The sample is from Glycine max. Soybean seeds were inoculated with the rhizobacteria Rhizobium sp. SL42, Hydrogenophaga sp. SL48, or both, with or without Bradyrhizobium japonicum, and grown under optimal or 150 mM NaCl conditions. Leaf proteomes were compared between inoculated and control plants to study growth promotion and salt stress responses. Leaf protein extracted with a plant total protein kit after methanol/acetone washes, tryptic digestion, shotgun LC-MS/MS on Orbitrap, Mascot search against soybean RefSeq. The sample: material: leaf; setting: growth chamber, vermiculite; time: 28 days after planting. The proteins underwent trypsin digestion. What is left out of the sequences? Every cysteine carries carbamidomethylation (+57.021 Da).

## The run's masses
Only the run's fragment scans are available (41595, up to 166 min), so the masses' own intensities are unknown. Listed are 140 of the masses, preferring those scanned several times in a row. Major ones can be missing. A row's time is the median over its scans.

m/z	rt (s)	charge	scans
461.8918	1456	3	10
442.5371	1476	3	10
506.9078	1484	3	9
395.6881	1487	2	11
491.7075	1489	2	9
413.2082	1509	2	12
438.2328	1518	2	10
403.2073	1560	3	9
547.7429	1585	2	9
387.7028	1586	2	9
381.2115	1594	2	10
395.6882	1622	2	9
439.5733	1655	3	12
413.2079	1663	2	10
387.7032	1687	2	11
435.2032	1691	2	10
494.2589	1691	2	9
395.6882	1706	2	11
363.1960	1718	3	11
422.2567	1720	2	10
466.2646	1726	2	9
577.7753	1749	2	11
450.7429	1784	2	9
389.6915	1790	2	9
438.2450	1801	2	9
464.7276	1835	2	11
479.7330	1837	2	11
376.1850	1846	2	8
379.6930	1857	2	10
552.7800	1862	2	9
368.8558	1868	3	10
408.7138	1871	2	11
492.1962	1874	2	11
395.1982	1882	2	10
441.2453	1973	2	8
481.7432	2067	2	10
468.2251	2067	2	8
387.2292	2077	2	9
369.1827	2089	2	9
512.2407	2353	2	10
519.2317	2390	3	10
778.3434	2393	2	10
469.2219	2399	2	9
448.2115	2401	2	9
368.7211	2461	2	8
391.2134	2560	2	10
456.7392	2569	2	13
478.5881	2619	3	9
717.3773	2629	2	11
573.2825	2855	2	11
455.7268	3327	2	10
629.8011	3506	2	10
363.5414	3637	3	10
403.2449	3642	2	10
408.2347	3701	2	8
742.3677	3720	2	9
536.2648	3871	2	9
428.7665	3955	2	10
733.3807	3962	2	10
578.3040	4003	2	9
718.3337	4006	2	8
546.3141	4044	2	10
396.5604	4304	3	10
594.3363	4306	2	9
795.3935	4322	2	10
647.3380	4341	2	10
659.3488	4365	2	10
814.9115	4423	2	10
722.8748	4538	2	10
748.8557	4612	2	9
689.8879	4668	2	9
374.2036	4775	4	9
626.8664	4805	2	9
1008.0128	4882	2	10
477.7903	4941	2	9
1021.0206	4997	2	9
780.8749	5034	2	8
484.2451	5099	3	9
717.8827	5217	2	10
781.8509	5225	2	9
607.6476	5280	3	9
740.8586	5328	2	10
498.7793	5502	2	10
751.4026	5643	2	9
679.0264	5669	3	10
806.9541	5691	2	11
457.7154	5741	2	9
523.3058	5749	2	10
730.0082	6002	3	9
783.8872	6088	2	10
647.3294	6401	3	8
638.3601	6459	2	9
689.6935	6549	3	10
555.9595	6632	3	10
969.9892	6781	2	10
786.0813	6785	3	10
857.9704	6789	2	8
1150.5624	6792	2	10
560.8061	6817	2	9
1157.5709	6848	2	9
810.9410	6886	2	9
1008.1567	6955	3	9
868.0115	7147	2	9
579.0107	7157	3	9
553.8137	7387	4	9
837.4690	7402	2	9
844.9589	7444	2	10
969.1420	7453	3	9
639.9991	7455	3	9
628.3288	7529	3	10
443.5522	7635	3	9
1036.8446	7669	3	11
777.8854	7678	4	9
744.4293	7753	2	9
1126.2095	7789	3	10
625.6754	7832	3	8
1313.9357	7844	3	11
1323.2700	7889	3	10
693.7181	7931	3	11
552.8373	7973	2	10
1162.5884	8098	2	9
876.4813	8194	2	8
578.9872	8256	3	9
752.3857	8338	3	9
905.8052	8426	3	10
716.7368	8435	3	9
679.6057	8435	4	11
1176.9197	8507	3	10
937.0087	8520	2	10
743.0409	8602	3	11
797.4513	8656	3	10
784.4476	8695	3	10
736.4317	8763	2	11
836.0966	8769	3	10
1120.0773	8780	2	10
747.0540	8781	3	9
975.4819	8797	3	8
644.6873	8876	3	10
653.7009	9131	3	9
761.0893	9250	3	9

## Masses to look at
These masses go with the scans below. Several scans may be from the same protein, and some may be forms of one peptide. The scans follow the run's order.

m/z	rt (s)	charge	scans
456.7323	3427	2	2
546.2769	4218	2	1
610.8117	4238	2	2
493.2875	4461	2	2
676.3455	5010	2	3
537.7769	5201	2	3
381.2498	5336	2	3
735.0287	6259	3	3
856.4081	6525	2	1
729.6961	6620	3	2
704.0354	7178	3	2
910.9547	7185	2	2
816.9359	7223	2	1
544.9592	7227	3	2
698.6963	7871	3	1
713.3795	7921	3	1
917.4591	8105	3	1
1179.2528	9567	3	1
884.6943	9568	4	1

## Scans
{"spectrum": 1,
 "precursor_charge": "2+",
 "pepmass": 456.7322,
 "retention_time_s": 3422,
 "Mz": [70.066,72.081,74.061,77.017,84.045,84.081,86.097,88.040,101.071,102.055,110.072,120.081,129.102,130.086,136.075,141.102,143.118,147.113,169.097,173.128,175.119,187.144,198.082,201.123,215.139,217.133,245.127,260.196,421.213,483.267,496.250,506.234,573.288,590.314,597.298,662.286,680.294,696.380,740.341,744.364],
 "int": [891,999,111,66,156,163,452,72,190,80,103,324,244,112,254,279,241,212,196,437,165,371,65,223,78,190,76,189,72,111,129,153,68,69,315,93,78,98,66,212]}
Proposed peptides: {"APFTASYR": 0.99}
Protein: Xyloglucan endotransglucosylase/hydrolase (XET1, I1MH66)
Matched peaks: y1 175.119 | y4 496.250 | y5 597.298 | y6 744.364 | y7++ 421.213 | b2 169.097 | a2 141.102 | imm. P 70.066 | imm. T 74.061 | imm. F 120.081 | imm. Y 136.075

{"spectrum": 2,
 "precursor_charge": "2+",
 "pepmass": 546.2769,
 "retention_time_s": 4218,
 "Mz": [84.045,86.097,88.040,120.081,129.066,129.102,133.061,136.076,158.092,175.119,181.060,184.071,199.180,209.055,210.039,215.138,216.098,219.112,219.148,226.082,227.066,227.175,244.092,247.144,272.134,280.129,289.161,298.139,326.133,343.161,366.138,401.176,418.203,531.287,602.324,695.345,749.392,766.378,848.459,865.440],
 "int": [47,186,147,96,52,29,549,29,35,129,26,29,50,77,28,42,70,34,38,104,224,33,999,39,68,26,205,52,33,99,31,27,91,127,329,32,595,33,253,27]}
Proposed peptides: {"DQVFAIENR": 0.99}
Protein: Rieske domain-containing protein (GLYMA_01G231900, K7K5E9)
Matched peaks: y1 175.119 | y2 289.161 | y3 418.203 | y4 531.287 | y5 602.324 | y6 749.392 | y7 848.459 | b2 244.092 | b3 343.161 | y1-NH3 158.092 | y2-NH3 272.134 | y3-NH3 401.176 | b2-H2O 226.082 | b2-NH3 227.066 | b3-NH3 326.133 | a1 88.040 | a2 216.098 | internal FA 219.112 | internal VF-CO 219.148 | internal VF 247.144 | imm. E-H2O 84.045 | imm. L/I 86.097 | imm. F 120.081

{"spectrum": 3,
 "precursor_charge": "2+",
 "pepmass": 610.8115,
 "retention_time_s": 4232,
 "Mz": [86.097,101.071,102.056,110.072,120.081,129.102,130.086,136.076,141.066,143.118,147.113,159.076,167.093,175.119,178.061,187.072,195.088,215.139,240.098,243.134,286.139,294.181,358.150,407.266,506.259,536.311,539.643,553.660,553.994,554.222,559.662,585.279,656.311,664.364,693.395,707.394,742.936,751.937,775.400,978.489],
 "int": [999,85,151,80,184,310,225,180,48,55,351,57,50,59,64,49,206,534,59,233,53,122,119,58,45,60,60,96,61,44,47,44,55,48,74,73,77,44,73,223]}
Proposed peptides: {"LEGEQQELFK": 0.99}
Protein: Translationally-controlled tumor protein homolog (LOC100305730, C6SWE6)
Matched peaks: y1 147.113 | y2 294.181 | y3 407.266 | y4 536.311 | y5 664.364 | y8 978.489 | b2 243.134 | y1-H2O 129.102 | y1-NH3 130.086 | y6-NH3 775.400 | a2 215.139 | internal EG-CO 159.076 | internal EG 187.072 | imm. L/I 86.097 | imm. Q 101.071 | imm. E 102.056 | imm. F 120.081

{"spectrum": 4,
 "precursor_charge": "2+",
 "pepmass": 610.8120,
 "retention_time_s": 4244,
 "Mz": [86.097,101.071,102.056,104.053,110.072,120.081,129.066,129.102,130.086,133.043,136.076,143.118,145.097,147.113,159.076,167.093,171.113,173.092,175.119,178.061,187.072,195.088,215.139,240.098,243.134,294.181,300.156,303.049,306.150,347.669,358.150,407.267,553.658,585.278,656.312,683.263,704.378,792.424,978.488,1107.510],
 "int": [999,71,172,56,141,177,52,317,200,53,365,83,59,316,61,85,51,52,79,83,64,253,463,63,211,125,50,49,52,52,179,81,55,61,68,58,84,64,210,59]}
Same precursor as scan 3 and at about the same time. The peaks in common include scan 3's b2, y1, y2, y3 and y8.
Proposed peptides: {"LEGEQQELFK": 0.99}
Protein: Translationally-controlled tumor protein homolog (LOC100305730, C6SWE6)
Matched peaks: y1 147.113 | y2 294.181 | y3 407.267 | y6 792.424 | y8 978.488 | b2 243.134 | b3 300.156 | y1-H2O 129.102 | y1-NH3 130.086 | a2 215.139 | internal EG-CO 159.076 | internal EG 187.072 | imm. L/I 86.097 | imm. Q 101.071 | imm. E 102.056 | imm. F 120.081

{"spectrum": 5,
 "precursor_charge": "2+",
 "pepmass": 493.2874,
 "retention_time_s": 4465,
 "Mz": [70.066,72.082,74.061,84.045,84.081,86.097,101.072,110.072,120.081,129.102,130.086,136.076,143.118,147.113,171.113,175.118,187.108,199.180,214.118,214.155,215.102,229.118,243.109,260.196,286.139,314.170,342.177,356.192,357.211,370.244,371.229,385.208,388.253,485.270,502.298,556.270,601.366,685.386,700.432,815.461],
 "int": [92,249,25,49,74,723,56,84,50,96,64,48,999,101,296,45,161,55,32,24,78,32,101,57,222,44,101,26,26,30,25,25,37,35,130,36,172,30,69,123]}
Proposed peptides: {"GLDVVNQIK": 0.99}
Protein: Peroxidase (LOC106796332, A0A0R4J5E9)
Matched peaks: y1 147.113 | y2 260.196 | y3 388.253 | y4 502.298 | y5 601.366 | y6 700.432 | y7 815.461 | b2 171.113 | b3 286.139 | b4 385.208 | y1-H2O 129.102 | y1-NH3 130.086 | y3-H2O 370.244 | y3-NH3 371.229 | y4-NH3 485.270 | a2 143.118 | a4 357.211 | internal DV-CO 187.108 | internal VN 214.118 | internal DV 215.102 | internal LD 229.118 | internal NQ 243.109 | internal DVV 314.170 | internal VNQ 342.177 | internal NQI 356.192 | imm. V 72.082 | imm. Q-NH3 84.045 | imm. K-NH3 84.081 | imm. L/I 86.097 | imm. Q 101.072

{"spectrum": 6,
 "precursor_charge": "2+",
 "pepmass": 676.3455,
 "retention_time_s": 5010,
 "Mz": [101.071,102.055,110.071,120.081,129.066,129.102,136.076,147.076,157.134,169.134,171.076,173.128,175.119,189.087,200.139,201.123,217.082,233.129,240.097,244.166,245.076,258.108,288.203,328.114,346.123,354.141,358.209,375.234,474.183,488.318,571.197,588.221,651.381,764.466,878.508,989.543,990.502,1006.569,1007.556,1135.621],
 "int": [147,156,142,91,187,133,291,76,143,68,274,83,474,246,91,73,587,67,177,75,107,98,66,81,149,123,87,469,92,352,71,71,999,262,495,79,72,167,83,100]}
Proposed peptides: {"TDEQNIYISIR": 0.99}
Protein: Rieske domain-containing protein (GLYMA_01G231900, K7K5E9)
Matched peaks: y1 175.119 | y2 288.203 | y3 375.234 | y4 488.318 | y5 651.381 | y6 764.466 | y7 878.508 | y8 1006.569 | b2 217.082 | b3 346.123 | b4 474.183 | b5 588.221 | y3-NH3 358.209 | y8-NH3 989.543 | b3-H2O 328.114 | b5-NH3 571.197 | a2 189.087 | internal IS-CO 173.128 | internal IS 201.123 | internal EQ-H2O 240.097 | internal DE 245.076 | internal EQ 258.108 | imm. Q 101.071 | imm. E 102.055 | imm. Y 136.076

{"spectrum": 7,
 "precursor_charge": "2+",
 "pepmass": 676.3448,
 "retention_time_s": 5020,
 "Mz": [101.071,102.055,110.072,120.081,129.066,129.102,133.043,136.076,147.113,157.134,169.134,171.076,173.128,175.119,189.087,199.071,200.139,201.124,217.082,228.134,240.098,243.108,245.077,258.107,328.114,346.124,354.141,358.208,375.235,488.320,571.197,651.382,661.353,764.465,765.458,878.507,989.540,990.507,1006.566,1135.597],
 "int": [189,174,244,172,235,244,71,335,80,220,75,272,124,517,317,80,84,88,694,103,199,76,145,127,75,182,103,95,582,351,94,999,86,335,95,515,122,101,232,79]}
Same precursor as scan 6 and at about the same time. Shared peaks include that scan's b3, y1, y3, y4, y5, y6, y7 and y8.
Proposed peptides: {"TDEQNIYISIR": 0.99}
Protein: Rieske domain-containing protein (GLYMA_01G231900, K7K5E9)
Matched peaks: y1 175.119 | y3 375.235 | y4 488.320 | y5 651.382 | y6 764.465 | y7 878.507 | y8 1006.566 | b2 217.082 | b3 346.124 | y3-NH3 358.208 | y8-NH3 989.540 | b2-H2O 199.071 | b3-H2O 328.114 | b5-NH3 571.197 | a2 189.087 | internal IS-CO 173.128 | internal NI-CO 200.139 | internal IS 201.124 | internal NI 228.134 | internal EQ-H2O 240.098 | internal QN 243.108 | internal DE 245.077 | internal EQ 258.107 | imm. Q 101.071 | imm. E 102.055 | imm. Y 136.076

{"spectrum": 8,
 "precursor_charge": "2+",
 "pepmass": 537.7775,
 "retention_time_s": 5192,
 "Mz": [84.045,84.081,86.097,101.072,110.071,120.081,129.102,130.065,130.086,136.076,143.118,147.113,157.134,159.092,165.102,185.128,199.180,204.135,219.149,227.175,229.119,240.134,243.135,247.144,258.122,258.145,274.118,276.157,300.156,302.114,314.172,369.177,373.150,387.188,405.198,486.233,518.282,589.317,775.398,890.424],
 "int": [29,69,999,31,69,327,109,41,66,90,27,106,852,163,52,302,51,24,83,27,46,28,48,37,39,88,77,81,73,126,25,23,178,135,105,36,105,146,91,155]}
Proposed peptides: {"ALDWAIEEK": 0.99}
Protein: Clp R domain-containing protein (LOC100802336, I1L3K3)
Matched peaks: y1 147.113 | y2 276.157 | y3 405.198 | y4 518.282 | y5 589.317 | y6 775.398 | y7 890.424 | b2 185.128 | b3 300.156 | b4 486.233 | y1-H2O 129.102 | y1-NH3 130.086 | y2-H2O 258.145 | y3-H2O 387.188 | a2 157.134 | internal LD 229.119 | internal IE 243.135 | internal WA 258.122 | internal DW-CO 274.118 | internal DW 302.114 | internal AIE 314.172 | internal DWA 373.150 | imm. E-H2O 84.045 | imm. K-NH3 84.081 | imm. L/I 86.097 | imm. W 159.092

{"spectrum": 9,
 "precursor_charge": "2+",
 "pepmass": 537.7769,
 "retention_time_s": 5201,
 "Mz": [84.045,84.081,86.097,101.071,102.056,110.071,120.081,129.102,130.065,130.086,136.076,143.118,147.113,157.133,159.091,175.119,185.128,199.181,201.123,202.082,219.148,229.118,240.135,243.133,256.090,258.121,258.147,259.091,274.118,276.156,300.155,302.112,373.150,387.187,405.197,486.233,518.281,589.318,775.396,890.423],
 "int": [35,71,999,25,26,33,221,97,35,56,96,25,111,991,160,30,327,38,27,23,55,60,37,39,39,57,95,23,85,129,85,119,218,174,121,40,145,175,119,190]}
The same precursor as scan 8 and at about the same time. The peaks in common include scan 8's b4, y1, y2, y3, y4, y5, y6 and y7.
Proposed peptides: {"ALDWAIEEK": 0.99}
Protein: Clp R domain-containing protein (LOC100802336, I1L3K3)
Matched peaks: y1 147.113 | y2 276.156 | y3 405.197 | y4 518.281 | y5 589.318 | y6 775.396 | y7 890.423 | b2 185.128 | b3 300.155 | b4 486.233 | y1-H2O 129.102 | y1-NH3 130.086 | y2-H2O 258.147 | y3-H2O 387.187 | a2 157.133 | internal LD-CO 201.123 | internal LD 229.118 | internal IE 243.133 | internal WA 258.121 | internal EE 259.091 | internal DW-CO 274.118 | internal DW 302.112 | internal DWA 373.150 | imm. E-H2O 84.045 | imm. K-NH3 84.081 | imm. L/I 86.097 | imm. E 102.056 | imm. W 159.091

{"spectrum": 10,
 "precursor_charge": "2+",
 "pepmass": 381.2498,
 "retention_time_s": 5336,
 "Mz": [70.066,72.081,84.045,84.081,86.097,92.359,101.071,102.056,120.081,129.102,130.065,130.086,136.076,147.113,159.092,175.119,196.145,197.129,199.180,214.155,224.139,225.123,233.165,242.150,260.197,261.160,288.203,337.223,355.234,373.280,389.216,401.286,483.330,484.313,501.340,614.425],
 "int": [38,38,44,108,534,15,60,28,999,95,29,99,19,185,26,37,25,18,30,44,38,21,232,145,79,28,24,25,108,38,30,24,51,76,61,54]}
Proposed peptides: {"FLGAIIK": 0.55, "FGLAIIK": 0.20, "another sequence or form": 0.25}
Matched peaks (best match): y1 147.113 | y2 260.197 | y3 373.280 | y5 501.340 | y6 614.425 | b2 261.160 | b4 389.216 | y1-H2O 129.102 | y1-NH3 130.086 | y5-NH3 484.313 | a2 233.165 | internal LGA 242.150 | internal LGAI 355.234 | imm. K-NH3 84.081 | imm. L/I 86.097 | imm. F 120.081

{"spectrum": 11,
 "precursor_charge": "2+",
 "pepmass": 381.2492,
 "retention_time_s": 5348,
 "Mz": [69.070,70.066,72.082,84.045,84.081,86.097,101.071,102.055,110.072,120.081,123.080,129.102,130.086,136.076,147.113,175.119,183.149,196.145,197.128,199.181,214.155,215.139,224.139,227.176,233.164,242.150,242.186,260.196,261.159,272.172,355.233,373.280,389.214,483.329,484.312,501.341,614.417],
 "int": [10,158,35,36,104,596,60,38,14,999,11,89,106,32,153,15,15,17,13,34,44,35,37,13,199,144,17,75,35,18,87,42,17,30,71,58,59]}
Proposed peptides: {"FLGAIIK": 0.55, "FGLAIIK": 0.20, "another sequence or form": 0.25}
Matched peaks (best match): y1 147.113 | y2 260.196 | y3 373.280 | y5 501.341 | y6 614.417 | b2 261.159 | b4 389.214 | y1-H2O 129.102 | y1-NH3 130.086 | y2-H2O 242.186 | y5-NH3 484.312 | a2 233.164 | internal II-CO 199.181 | internal II 227.176 | internal LGA 242.150 | internal LGAI 355.233 | imm. K-NH3 84.081 | imm. L/I 86.097 | imm. F 120.081

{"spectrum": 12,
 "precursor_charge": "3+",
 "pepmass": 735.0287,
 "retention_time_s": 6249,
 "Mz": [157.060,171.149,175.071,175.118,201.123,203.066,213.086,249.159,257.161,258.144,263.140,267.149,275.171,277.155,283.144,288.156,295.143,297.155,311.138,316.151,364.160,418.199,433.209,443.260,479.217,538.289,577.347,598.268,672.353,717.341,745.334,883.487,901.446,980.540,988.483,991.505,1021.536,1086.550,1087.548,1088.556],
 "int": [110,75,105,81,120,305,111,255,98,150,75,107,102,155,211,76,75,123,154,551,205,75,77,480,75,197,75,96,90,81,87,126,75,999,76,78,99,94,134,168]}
Proposed peptides: {"SDLYFFSPEHPPLTEPAQK": 0.90}
Protein: Clp R domain-containing protein (LOC100802336, I1L3K3)
Matched peaks: y2 275.171 | y4 443.260 | y8 883.487 | y9 980.540 | y12++ 672.353 | b2 203.066 | b3 316.151 | b4 479.217 | y2-H2O 257.161 | y2-NH3 258.144 | a2 175.071 | a3 288.156 | internal LY-CO 249.159 | internal FF-CO 267.149 | internal LY 277.155 | internal YF-CO 283.144 | internal FF 295.143 | internal PAQ 297.155 | internal YF 311.138 | internal PEH 364.160 | internal PPLTE 538.289

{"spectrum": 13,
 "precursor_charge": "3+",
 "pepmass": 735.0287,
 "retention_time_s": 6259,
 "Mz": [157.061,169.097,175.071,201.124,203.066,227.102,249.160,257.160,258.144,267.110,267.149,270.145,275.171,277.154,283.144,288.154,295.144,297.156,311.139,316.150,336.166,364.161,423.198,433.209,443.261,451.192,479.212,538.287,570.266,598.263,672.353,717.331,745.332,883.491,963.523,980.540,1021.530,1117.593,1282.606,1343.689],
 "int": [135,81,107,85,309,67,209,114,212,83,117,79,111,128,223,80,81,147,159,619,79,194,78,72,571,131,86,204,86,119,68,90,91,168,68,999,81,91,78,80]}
The same precursor as scan 12 and at about the same time. The peaks in common include scan 12's b2, b3, b4, y2, y4, y8, y9 and y12++.
Proposed peptides: {"SDLYFFSPEHPPLTEPAQK": 0.99}
Protein: Clp R domain-containing protein (LOC100802336, I1L3K3)
Matched peaks: y2 275.171 | y4 443.261 | y8 883.491 | y9 980.540 | y10 1117.593 | y12 1343.689 | y12++ 672.353 | b2 203.066 | b3 316.150 | b4 479.212 | y2-H2O 257.160 | y2-NH3 258.144 | y9-NH3 963.523 | a2 175.071 | a3 288.154 | internal PA 169.097 | internal PE 227.102 | internal LY-CO 249.160 | internal EH 267.110 | internal FF-CO 267.149 | internal LY 277.154 | internal YF-CO 283.144 | internal FF 295.144 | internal PAQ 297.156 | internal YF 311.139 | internal PEH 364.161 | internal SPEH 451.192 | internal PPLTE 538.287

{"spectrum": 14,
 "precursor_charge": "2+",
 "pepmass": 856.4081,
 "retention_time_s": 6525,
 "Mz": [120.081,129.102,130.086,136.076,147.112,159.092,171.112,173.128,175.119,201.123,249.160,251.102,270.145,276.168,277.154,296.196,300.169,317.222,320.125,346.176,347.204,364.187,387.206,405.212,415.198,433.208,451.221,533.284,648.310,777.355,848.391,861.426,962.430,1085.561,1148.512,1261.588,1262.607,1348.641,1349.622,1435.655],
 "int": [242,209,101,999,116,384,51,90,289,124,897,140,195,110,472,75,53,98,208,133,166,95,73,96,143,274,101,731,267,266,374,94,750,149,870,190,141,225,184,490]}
Proposed peptides: {"IYSSLWNAEDWATR": 0.99}
Protein: Xyloglucan endotransglucosylase/hydrolase (XET1, I1MH66)
Matched peaks: y1 175.119 | y2 276.168 | y3 347.204 | y4 533.284 | y5 648.310 | y6 777.355 | y7 848.391 | y8 962.430 | y9 1148.512 | y10 1261.588 | y11 1348.641 | y12 1435.655 | b2 277.154 | b3 364.187 | b4 451.221 | b3-H2O 346.176 | b4-H2O 433.208 | a2 249.160 | internal SL-CO 173.128 | internal SL 201.123 | internal YS 251.102 | internal LW 300.169 | internal SLW 387.206 | imm. Y 136.076 | imm. W 159.092

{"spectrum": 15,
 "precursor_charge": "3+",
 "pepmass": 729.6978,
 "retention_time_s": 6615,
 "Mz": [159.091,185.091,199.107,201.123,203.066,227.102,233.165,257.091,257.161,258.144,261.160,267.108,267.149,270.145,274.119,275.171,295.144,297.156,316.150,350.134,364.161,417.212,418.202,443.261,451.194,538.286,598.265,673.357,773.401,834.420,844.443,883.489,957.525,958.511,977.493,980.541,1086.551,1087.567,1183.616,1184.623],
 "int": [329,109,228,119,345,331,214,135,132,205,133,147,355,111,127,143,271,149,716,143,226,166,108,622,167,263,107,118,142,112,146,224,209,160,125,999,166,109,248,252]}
Proposed peptides: {"SDLFFFSPEHPPLTEPAQK": 0.90}
Protein: a variant or close relative of Clp R domain-containing protein (LOC100802336, I1L3K3)
Matched peaks: y2 275.171 | y4 443.261 | y6 673.357 | y8 883.489 | y9 980.541 | b2 203.066 | b3 316.150 | y2-H2O 257.161 | y2-NH3 258.144 | internal PAQ 297.156 | internal PEH 364.161 | internal SPEH 451.194 | internal PPLTE 538.286

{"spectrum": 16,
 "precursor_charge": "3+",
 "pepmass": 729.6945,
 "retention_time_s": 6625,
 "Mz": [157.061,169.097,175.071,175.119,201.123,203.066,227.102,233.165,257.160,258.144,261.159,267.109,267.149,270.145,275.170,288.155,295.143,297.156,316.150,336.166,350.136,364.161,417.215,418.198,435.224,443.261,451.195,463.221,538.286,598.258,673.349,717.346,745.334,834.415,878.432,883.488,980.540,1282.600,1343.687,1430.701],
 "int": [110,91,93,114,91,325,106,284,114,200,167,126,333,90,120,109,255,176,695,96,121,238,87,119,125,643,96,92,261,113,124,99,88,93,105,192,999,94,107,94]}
Same precursor as scan 15 and at about the same time. The peaks in common include scan 15's b2, b3, y2, y4, y6, y8 and y9.
Proposed peptides: {"SDLFFFSPEHPPLTEPAQK": 0.99}
Protein: a variant or close relative of Clp R domain-containing protein (LOC100802336, I1L3K3)
Matched peaks: y2 275.170 | y4 443.261 | y6 673.349 | y8 883.488 | y9 980.540 | y12 1343.687 | b2 203.066 | b3 316.150 | b4 463.221 | y2-H2O 257.160 | y2-NH3 258.144 | a2 175.071 | a3 288.155 | a4 435.224 | internal PA 169.097 | internal PE 227.102 | internal LF-CO 233.165 | internal LF 261.159 | internal EH 267.109 | internal FF-CO 267.149 | internal FF 295.143 | internal PAQ 297.156 | internal PEH 364.161 | internal SPEH 451.195 | internal PPLTE 538.286

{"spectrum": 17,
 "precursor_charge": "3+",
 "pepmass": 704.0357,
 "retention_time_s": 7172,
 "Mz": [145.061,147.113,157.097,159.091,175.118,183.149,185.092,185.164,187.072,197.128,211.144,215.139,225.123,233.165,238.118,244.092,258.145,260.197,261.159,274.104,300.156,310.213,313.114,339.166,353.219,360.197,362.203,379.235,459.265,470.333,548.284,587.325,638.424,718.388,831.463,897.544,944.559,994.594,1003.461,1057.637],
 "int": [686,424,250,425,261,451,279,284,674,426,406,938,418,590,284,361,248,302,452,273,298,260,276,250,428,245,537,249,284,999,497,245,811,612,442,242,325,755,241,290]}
Proposed peptides: {"SGEGGEINATHLLLGIWSQK": 0.90}
Protein: a variant or close relative of Clp R domain-containing protein (LOC100802336, I1L3K3)
Matched peaks: y1 147.113 | y3 362.203 | y4 548.284 | y6 718.388 | y7 831.463 | y8 944.559 | y9 1057.637 | b2 145.061 | b3 274.104 | y2-NH3 258.145 | b4-H2O 313.114 | internal GEG 244.092 | internal GEI 300.156 | imm. W 159.091

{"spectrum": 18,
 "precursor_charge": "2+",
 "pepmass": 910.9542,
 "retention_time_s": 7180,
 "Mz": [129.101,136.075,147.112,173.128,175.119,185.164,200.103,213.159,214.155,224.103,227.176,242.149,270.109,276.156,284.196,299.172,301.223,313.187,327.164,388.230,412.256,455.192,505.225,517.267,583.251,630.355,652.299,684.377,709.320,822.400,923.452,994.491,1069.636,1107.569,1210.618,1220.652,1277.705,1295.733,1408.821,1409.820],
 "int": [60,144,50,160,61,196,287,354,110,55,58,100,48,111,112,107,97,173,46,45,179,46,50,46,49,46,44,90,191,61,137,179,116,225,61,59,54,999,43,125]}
Proposed peptides: {"ESAGQQILATLGFNDEK": 0.99}
Protein: Clp R domain-containing protein (LOC100802336, I1L3K3)
Matched peaks: y1 147.112 | y2 276.156 | y4 505.225 | y5 652.299 | y6 709.320 | y7 822.400 | y8 923.452 | y9 994.491 | y10 1107.569 | y11 1220.652 | y1-H2O 129.101 | b3-H2O 270.109 | b5-H2O 455.192 | b6-H2O 583.251
Likely co-fragmented peptide: LVAQLPEGGVLLLENVR, charge 2, m/z 910.53; its peaks: y1 175.119 | b2 213.159 | b3 284.196 | y3 388.230 | b4 412.256 | y5 630.355 | y10 1069.636 | y12 1295.733 | y13 1408.821

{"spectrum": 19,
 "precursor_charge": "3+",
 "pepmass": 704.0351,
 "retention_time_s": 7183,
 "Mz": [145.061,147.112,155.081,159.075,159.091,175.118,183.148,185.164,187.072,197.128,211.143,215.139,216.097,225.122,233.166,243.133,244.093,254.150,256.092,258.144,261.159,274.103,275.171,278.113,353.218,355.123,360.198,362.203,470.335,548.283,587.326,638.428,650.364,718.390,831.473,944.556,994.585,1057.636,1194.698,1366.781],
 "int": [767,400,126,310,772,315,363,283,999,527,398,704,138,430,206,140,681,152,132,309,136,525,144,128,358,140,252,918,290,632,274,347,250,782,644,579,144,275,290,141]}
The same precursor as scan 17 and at about the same time. The peaks in common include that scan's b3, y1, y3, y4, y6, y7, y8 and y9.
Proposed peptides: {"SGEGGEINATHLLLGIWSQK": 0.99}
Protein: a variant or close relative of Clp R domain-containing protein (LOC100802336, I1L3K3)
Matched peaks: y1 147.112 | y2 275.171 | y3 362.203 | y4 548.283 | y6 718.390 | y7 831.473 | y8 944.556 | y9 1057.636 | y10 1194.698 | y12 1366.781 | b2 145.061 | b3 274.103 | y2-NH3 258.144 | b3-H2O 256.092 | internal GE-CO 159.075 | internal GE 187.072 | internal EI-CO 215.139 | internal SQ 216.097 | internal EI-H2O 225.122 | internal EI 243.133 | internal GEG 244.093 | imm. W 159.091

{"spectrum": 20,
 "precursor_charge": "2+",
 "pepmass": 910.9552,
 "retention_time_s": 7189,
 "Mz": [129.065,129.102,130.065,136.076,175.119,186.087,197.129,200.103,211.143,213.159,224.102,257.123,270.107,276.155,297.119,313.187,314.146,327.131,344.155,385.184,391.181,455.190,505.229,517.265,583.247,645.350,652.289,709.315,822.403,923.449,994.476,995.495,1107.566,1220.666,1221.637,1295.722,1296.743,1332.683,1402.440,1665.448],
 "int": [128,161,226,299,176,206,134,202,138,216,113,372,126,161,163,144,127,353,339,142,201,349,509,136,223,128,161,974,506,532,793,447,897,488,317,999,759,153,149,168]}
Same precursor as scan 18 and at about the same time. The peaks in common include that scan's y4, y5, y6, y7, y8, y9, y10 and y11.
Proposed peptides: {"ESAGQQILATLGFNDEK": 0.99}
Protein: Clp R domain-containing protein (LOC100802336, I1L3K3)
Matched peaks: y2 276.155 | y3 391.181 | y4 505.229 | y5 652.289 | y6 709.315 | y7 822.403 | y8 923.449 | y9 994.476 | y10 1107.566 | y11 1220.666 | y1-H2O 129.102 | b3-H2O 270.107 | b4-H2O 327.131 | b5-H2O 455.190 | b6-H2O 583.247 | internal AG 129.065 | internal GQ 186.087 | internal QQ 257.123 | internal GQQ 314.146 | internal SAGQ 344.155 | internal AGQQ 385.184

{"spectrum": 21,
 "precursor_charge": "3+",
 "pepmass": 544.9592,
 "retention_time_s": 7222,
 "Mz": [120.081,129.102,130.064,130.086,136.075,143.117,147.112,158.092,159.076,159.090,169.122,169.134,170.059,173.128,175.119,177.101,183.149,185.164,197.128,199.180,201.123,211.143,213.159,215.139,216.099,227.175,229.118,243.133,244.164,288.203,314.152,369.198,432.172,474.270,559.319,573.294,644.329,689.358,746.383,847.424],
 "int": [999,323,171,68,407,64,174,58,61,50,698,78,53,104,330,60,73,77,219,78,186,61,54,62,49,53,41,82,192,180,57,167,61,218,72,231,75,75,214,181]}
Proposed peptides: {"MSIIEVLTGSQGEIR": 0.90}
Protein: Peroxidase (LOC106796332, A0A0R4J5E9)
Matched peaks: y1 175.119 | y2 288.203 | y4 474.270 | y6 689.358 | y7 746.383 | y8 847.424 | y1-NH3 158.092 | b3-H2O 314.152

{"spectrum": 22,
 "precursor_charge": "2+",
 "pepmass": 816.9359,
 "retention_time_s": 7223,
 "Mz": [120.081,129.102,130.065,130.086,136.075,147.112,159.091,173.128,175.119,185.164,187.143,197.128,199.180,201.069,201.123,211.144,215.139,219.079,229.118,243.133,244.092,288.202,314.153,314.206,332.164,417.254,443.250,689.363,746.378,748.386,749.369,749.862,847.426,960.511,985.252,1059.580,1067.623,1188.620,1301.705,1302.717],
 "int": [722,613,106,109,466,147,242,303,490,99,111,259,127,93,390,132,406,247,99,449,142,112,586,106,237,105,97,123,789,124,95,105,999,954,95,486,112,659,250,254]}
The same neutral mass as scan 21, in a different charge state and at about the same time. Shared peaks include that scan's y1, y2, y6, y7 and y8.
Proposed peptides: {"MSIIEVLTGSQGEIR": 0.99}
Protein: Peroxidase (LOC106796332, A0A0R4J5E9)
Matched peaks: y1 175.119 | y2 288.202 | y6 689.363 | y7 746.378 | y8 847.426 | y9 960.511 | y10 1059.580 | y11 1188.620 | y12 1301.705 | b2 219.079 | b3 332.164 | b2-H2O 201.069 | b3-H2O 314.153 | internal SI-CO 173.128 | internal LT-CO 187.143 | internal LT-H2O 197.128 | internal SI 201.123 | internal LT 215.139 | internal EV 229.118 | internal IE 243.133 | internal SII 314.206 | internal SIIE 443.250 | y12 iso1 1302.717

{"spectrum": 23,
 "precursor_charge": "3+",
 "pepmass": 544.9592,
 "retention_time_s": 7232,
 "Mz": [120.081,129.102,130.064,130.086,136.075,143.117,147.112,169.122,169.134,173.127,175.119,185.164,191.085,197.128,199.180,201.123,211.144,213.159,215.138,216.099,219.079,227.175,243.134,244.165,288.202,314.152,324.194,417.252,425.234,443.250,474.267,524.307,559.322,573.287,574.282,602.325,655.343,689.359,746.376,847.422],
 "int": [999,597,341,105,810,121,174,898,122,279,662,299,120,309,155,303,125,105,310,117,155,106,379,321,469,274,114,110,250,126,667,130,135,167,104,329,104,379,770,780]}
Same precursor as scan 21 and at about the same time. Shared peaks include that scan's y1, y2, y4, y6, y7 and y8.
Proposed peptides: {"MSIIEVLTGSQGEIR": 0.99}
Protein: Peroxidase (LOC106796332, A0A0R4J5E9)
Matched peaks: y1 175.119 | y2 288.202 | y4 474.267 | y5 602.325 | y6 689.359 | y7 746.376 | y8 847.422 | b2 219.079 | b5 574.282 | b3-H2O 314.152 | b6-H2O 655.343 | a2 191.085 | internal SIIE 443.250

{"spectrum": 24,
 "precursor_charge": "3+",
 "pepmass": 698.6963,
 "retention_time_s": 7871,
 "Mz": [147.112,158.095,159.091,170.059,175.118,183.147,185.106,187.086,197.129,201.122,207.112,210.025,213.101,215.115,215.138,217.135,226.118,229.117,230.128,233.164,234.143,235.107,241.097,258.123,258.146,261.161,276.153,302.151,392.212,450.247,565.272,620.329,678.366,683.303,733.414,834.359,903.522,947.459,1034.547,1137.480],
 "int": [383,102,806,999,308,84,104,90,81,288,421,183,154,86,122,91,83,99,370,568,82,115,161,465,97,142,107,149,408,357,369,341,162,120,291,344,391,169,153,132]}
Proposed peptides: {"YPNTGTEALLMGILVEGTSK": 0.90}
Protein: Clp R domain-containing protein (LOC100802336, I1L3K3)
Matched peaks: y1 147.112 | y2 234.143 | y4 392.212 | y6 620.329 | y7 733.414 | y9 903.522 | y10 1034.547 | b8 834.359 | b9 947.459 | y6-NH3++ 302.151

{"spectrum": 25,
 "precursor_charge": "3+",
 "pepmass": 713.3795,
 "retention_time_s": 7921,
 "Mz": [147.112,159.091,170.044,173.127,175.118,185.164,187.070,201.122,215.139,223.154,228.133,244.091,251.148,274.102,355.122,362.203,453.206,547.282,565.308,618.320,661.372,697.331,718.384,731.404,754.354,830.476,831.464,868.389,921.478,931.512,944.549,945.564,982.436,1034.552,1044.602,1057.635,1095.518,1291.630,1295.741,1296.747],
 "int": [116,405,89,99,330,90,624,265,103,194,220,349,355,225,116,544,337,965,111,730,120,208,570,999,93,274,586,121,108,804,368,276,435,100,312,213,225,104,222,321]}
Proposed peptides: {"SGEGGEINVTHLLLGIWSQK": 0.90}
Protein: Clp R domain-containing protein (LOC100802336, I1L3K3)
Matched peaks: y1 147.112 | y3 362.203 | y5 661.372 | y6 718.384 | y7 831.464 | y8 944.549 | y9 1057.635 | y11 1295.741 | b3 274.102 | internal GEG 244.091 | imm. W 159.091 | y11 iso1 1296.747
Likely co-fragmented peptide: HLSDPFGNNLLTVIAGSVER, charge 3, m/z 713.71; its peaks: y1 175.118 | b2 251.148 | b4 453.206 | y5 547.282 | y6 618.320 | b6 697.331 | y7 731.404 | b8 868.389 | y9 931.512 | b9 982.436 | y10 1044.602 | b10 1095.518

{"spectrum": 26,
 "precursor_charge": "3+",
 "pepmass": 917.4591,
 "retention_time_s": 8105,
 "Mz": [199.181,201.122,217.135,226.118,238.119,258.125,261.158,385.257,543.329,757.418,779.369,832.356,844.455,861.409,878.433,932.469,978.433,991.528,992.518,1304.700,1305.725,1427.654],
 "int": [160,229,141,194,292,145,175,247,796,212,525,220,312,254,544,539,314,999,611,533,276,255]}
Proposed peptides: {"DFHTYSVQWNPASIIFSVDGTPIR": 0.90}
Protein: Xyloglucan endotransglucosylase/hydrolase (XET1, I1MH66)
Matched peaks: y3 385.257 | y5 543.329 | y7 757.418 | y8 844.455 | y9 991.528 | y12 1304.700 | b8 978.433 | b7-H2O 832.356 | internal SI 201.122 | internal IF 261.158

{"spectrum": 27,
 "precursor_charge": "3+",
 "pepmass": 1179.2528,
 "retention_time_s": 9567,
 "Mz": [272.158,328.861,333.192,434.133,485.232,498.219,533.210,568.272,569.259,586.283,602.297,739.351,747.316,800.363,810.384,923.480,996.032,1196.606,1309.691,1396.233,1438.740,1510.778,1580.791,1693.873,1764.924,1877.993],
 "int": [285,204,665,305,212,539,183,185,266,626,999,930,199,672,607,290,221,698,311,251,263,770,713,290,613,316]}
Proposed peptides: {"TAVENACPGIVSCADILALAAEISSVLAHGPDWK": 0.90}
Protein: Peroxidase (LOC106796332, A0A0R4J5E9)
Matched peaks: y2 333.192 | y5 602.297 | y6 739.351 | y7 810.384 | y8 923.480 | y11 1196.606 | y12 1309.691 | y13 1438.740 | y15 1580.791 | y16 1693.873 | y17 1764.924 | y18 1877.993 | y19++ 996.032 | b3 272.158 | b6 586.283 | b5-NH3 498.219 | b6-H2O 568.272 | b6-NH3 569.259 | internal SCAD 434.133

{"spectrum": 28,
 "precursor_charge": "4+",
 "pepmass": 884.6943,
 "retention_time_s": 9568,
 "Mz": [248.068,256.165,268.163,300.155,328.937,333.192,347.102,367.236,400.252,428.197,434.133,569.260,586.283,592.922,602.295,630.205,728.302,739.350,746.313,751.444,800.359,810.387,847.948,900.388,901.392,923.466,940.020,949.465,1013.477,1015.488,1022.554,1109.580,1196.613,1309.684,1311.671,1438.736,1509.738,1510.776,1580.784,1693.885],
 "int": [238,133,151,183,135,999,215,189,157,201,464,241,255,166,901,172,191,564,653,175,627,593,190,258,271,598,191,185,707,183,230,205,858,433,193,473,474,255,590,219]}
The same neutral mass as scan 27, in a different charge state and at about the same time. Shared peaks include that scan's y6, y7, y8, y11, y12, y13, y15 and y16.
Proposed peptides: {"TAVENACPGIVSCADILALAAEISSVLAHGPDWK": 0.90}
Protein: Peroxidase (LOC106796332, A0A0R4J5E9)
Matched peaks: y2 333.192 | y5 602.295 | y6 739.350 | y7 810.387 | y8 923.466 | y9 1022.554 | y10 1109.580 | y11 1196.613 | y12 1309.684 | y13 1438.736 | y15 1580.784 | y16 1693.885 | b6 586.283 | b7 746.313 | b9 900.388 | b10 1013.477 | b6-NH3 569.260 | b7-H2O 728.302 | internal SC 248.068 | internal ALA 256.165 | internal PGI 268.163 | internal AVE 300.155 | internal CAD 347.102 | internal PGIV 367.236 | internal CPGI 428.197 | internal SCAD 434.133 | b9 iso1 901.392

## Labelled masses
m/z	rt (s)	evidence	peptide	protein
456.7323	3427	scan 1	APFTASYR	XET1
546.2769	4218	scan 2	DQVFAIENR	Rieske domain-containing protein (K7K5E9)
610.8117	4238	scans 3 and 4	LEGEQQELFK	Translationally-controlled tumor protein homolog (C6SWE6)
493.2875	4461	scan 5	GLDVVNQIK	Peroxidase (A0A0R4J5E9)
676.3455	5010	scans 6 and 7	TDEQNIYISIR	Rieske domain-containing protein (K7K5E9)
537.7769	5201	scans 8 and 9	ALDWAIEEK	Clp R domain-containing protein (I1L3K3)
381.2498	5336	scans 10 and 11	FLGAIIK (uncertain)	-
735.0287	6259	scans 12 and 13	SDLYFFSPEHPPLTEPAQK	Clp R domain-containing protein (I1L3K3)
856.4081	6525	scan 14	IYSSLWNAEDWATR	XET1
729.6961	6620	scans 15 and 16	SDLFFFSPEHPPLTEPAQK	a variant or close relative of Clp R domain-containing protein (I1L3K3)
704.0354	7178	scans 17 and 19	SGEGGEINATHLLLGIWSQK	a variant or close relative of Clp R domain-containing protein (I1L3K3)
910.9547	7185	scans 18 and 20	ESAGQQILATLGFNDEK	Clp R domain-containing protein (I1L3K3)
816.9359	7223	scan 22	MSIIEVLTGSQGEIR	Peroxidase (A0A0R4J5E9)
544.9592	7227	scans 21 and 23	MSIIEVLTGSQGEIR	Peroxidase (A0A0R4J5E9)
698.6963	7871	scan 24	YPNTGTEALLMGILVEGTSK	Clp R domain-containing protein (I1L3K3)
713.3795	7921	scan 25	SGEGGEINVTHLLLGIWSQK	Clp R domain-containing protein (I1L3K3)
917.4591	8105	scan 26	DFHTYSVQWNPASIIFSVDGTPIR	XET1
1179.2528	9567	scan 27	TAVENACPGIVSCADILALAAEISSVLAHGPDWK	Peroxidase (A0A0R4J5E9)
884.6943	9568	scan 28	TAVENACPGIVSCADILALAAEISSVLAHGPDWK	Peroxidase (A0A0R4J5E9)

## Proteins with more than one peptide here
- Scans 1, 14 and 26: 3 peptides of Xyloglucan endotransglucosylase/hydrolase (XET1, I1MH66). These scans cover residues 190-213, 233-246 and 257-264 of its 316 residues.
- Scans 2, 6 and 7: 2 peptides of Rieske domain-containing protein (GLYMA_01G231900, K7K5E9). These scans cover residues 152-160 and 225-235 of its 327 residues.
- Scans 5, 21, 22, 23, 27 and 28: 3 peptides of Peroxidase (LOC106796332, A0A0R4J5E9). These scans cover residues 108-150 and 314-328 of its 358 residues.
- Scans 8, 9, 12, 13, 15, 16, 17, 18, 19, 20, 24 and 25: 7 peptides of Clp R domain-containing protein (LOC100802336, I1L3K3) or of its close relatives.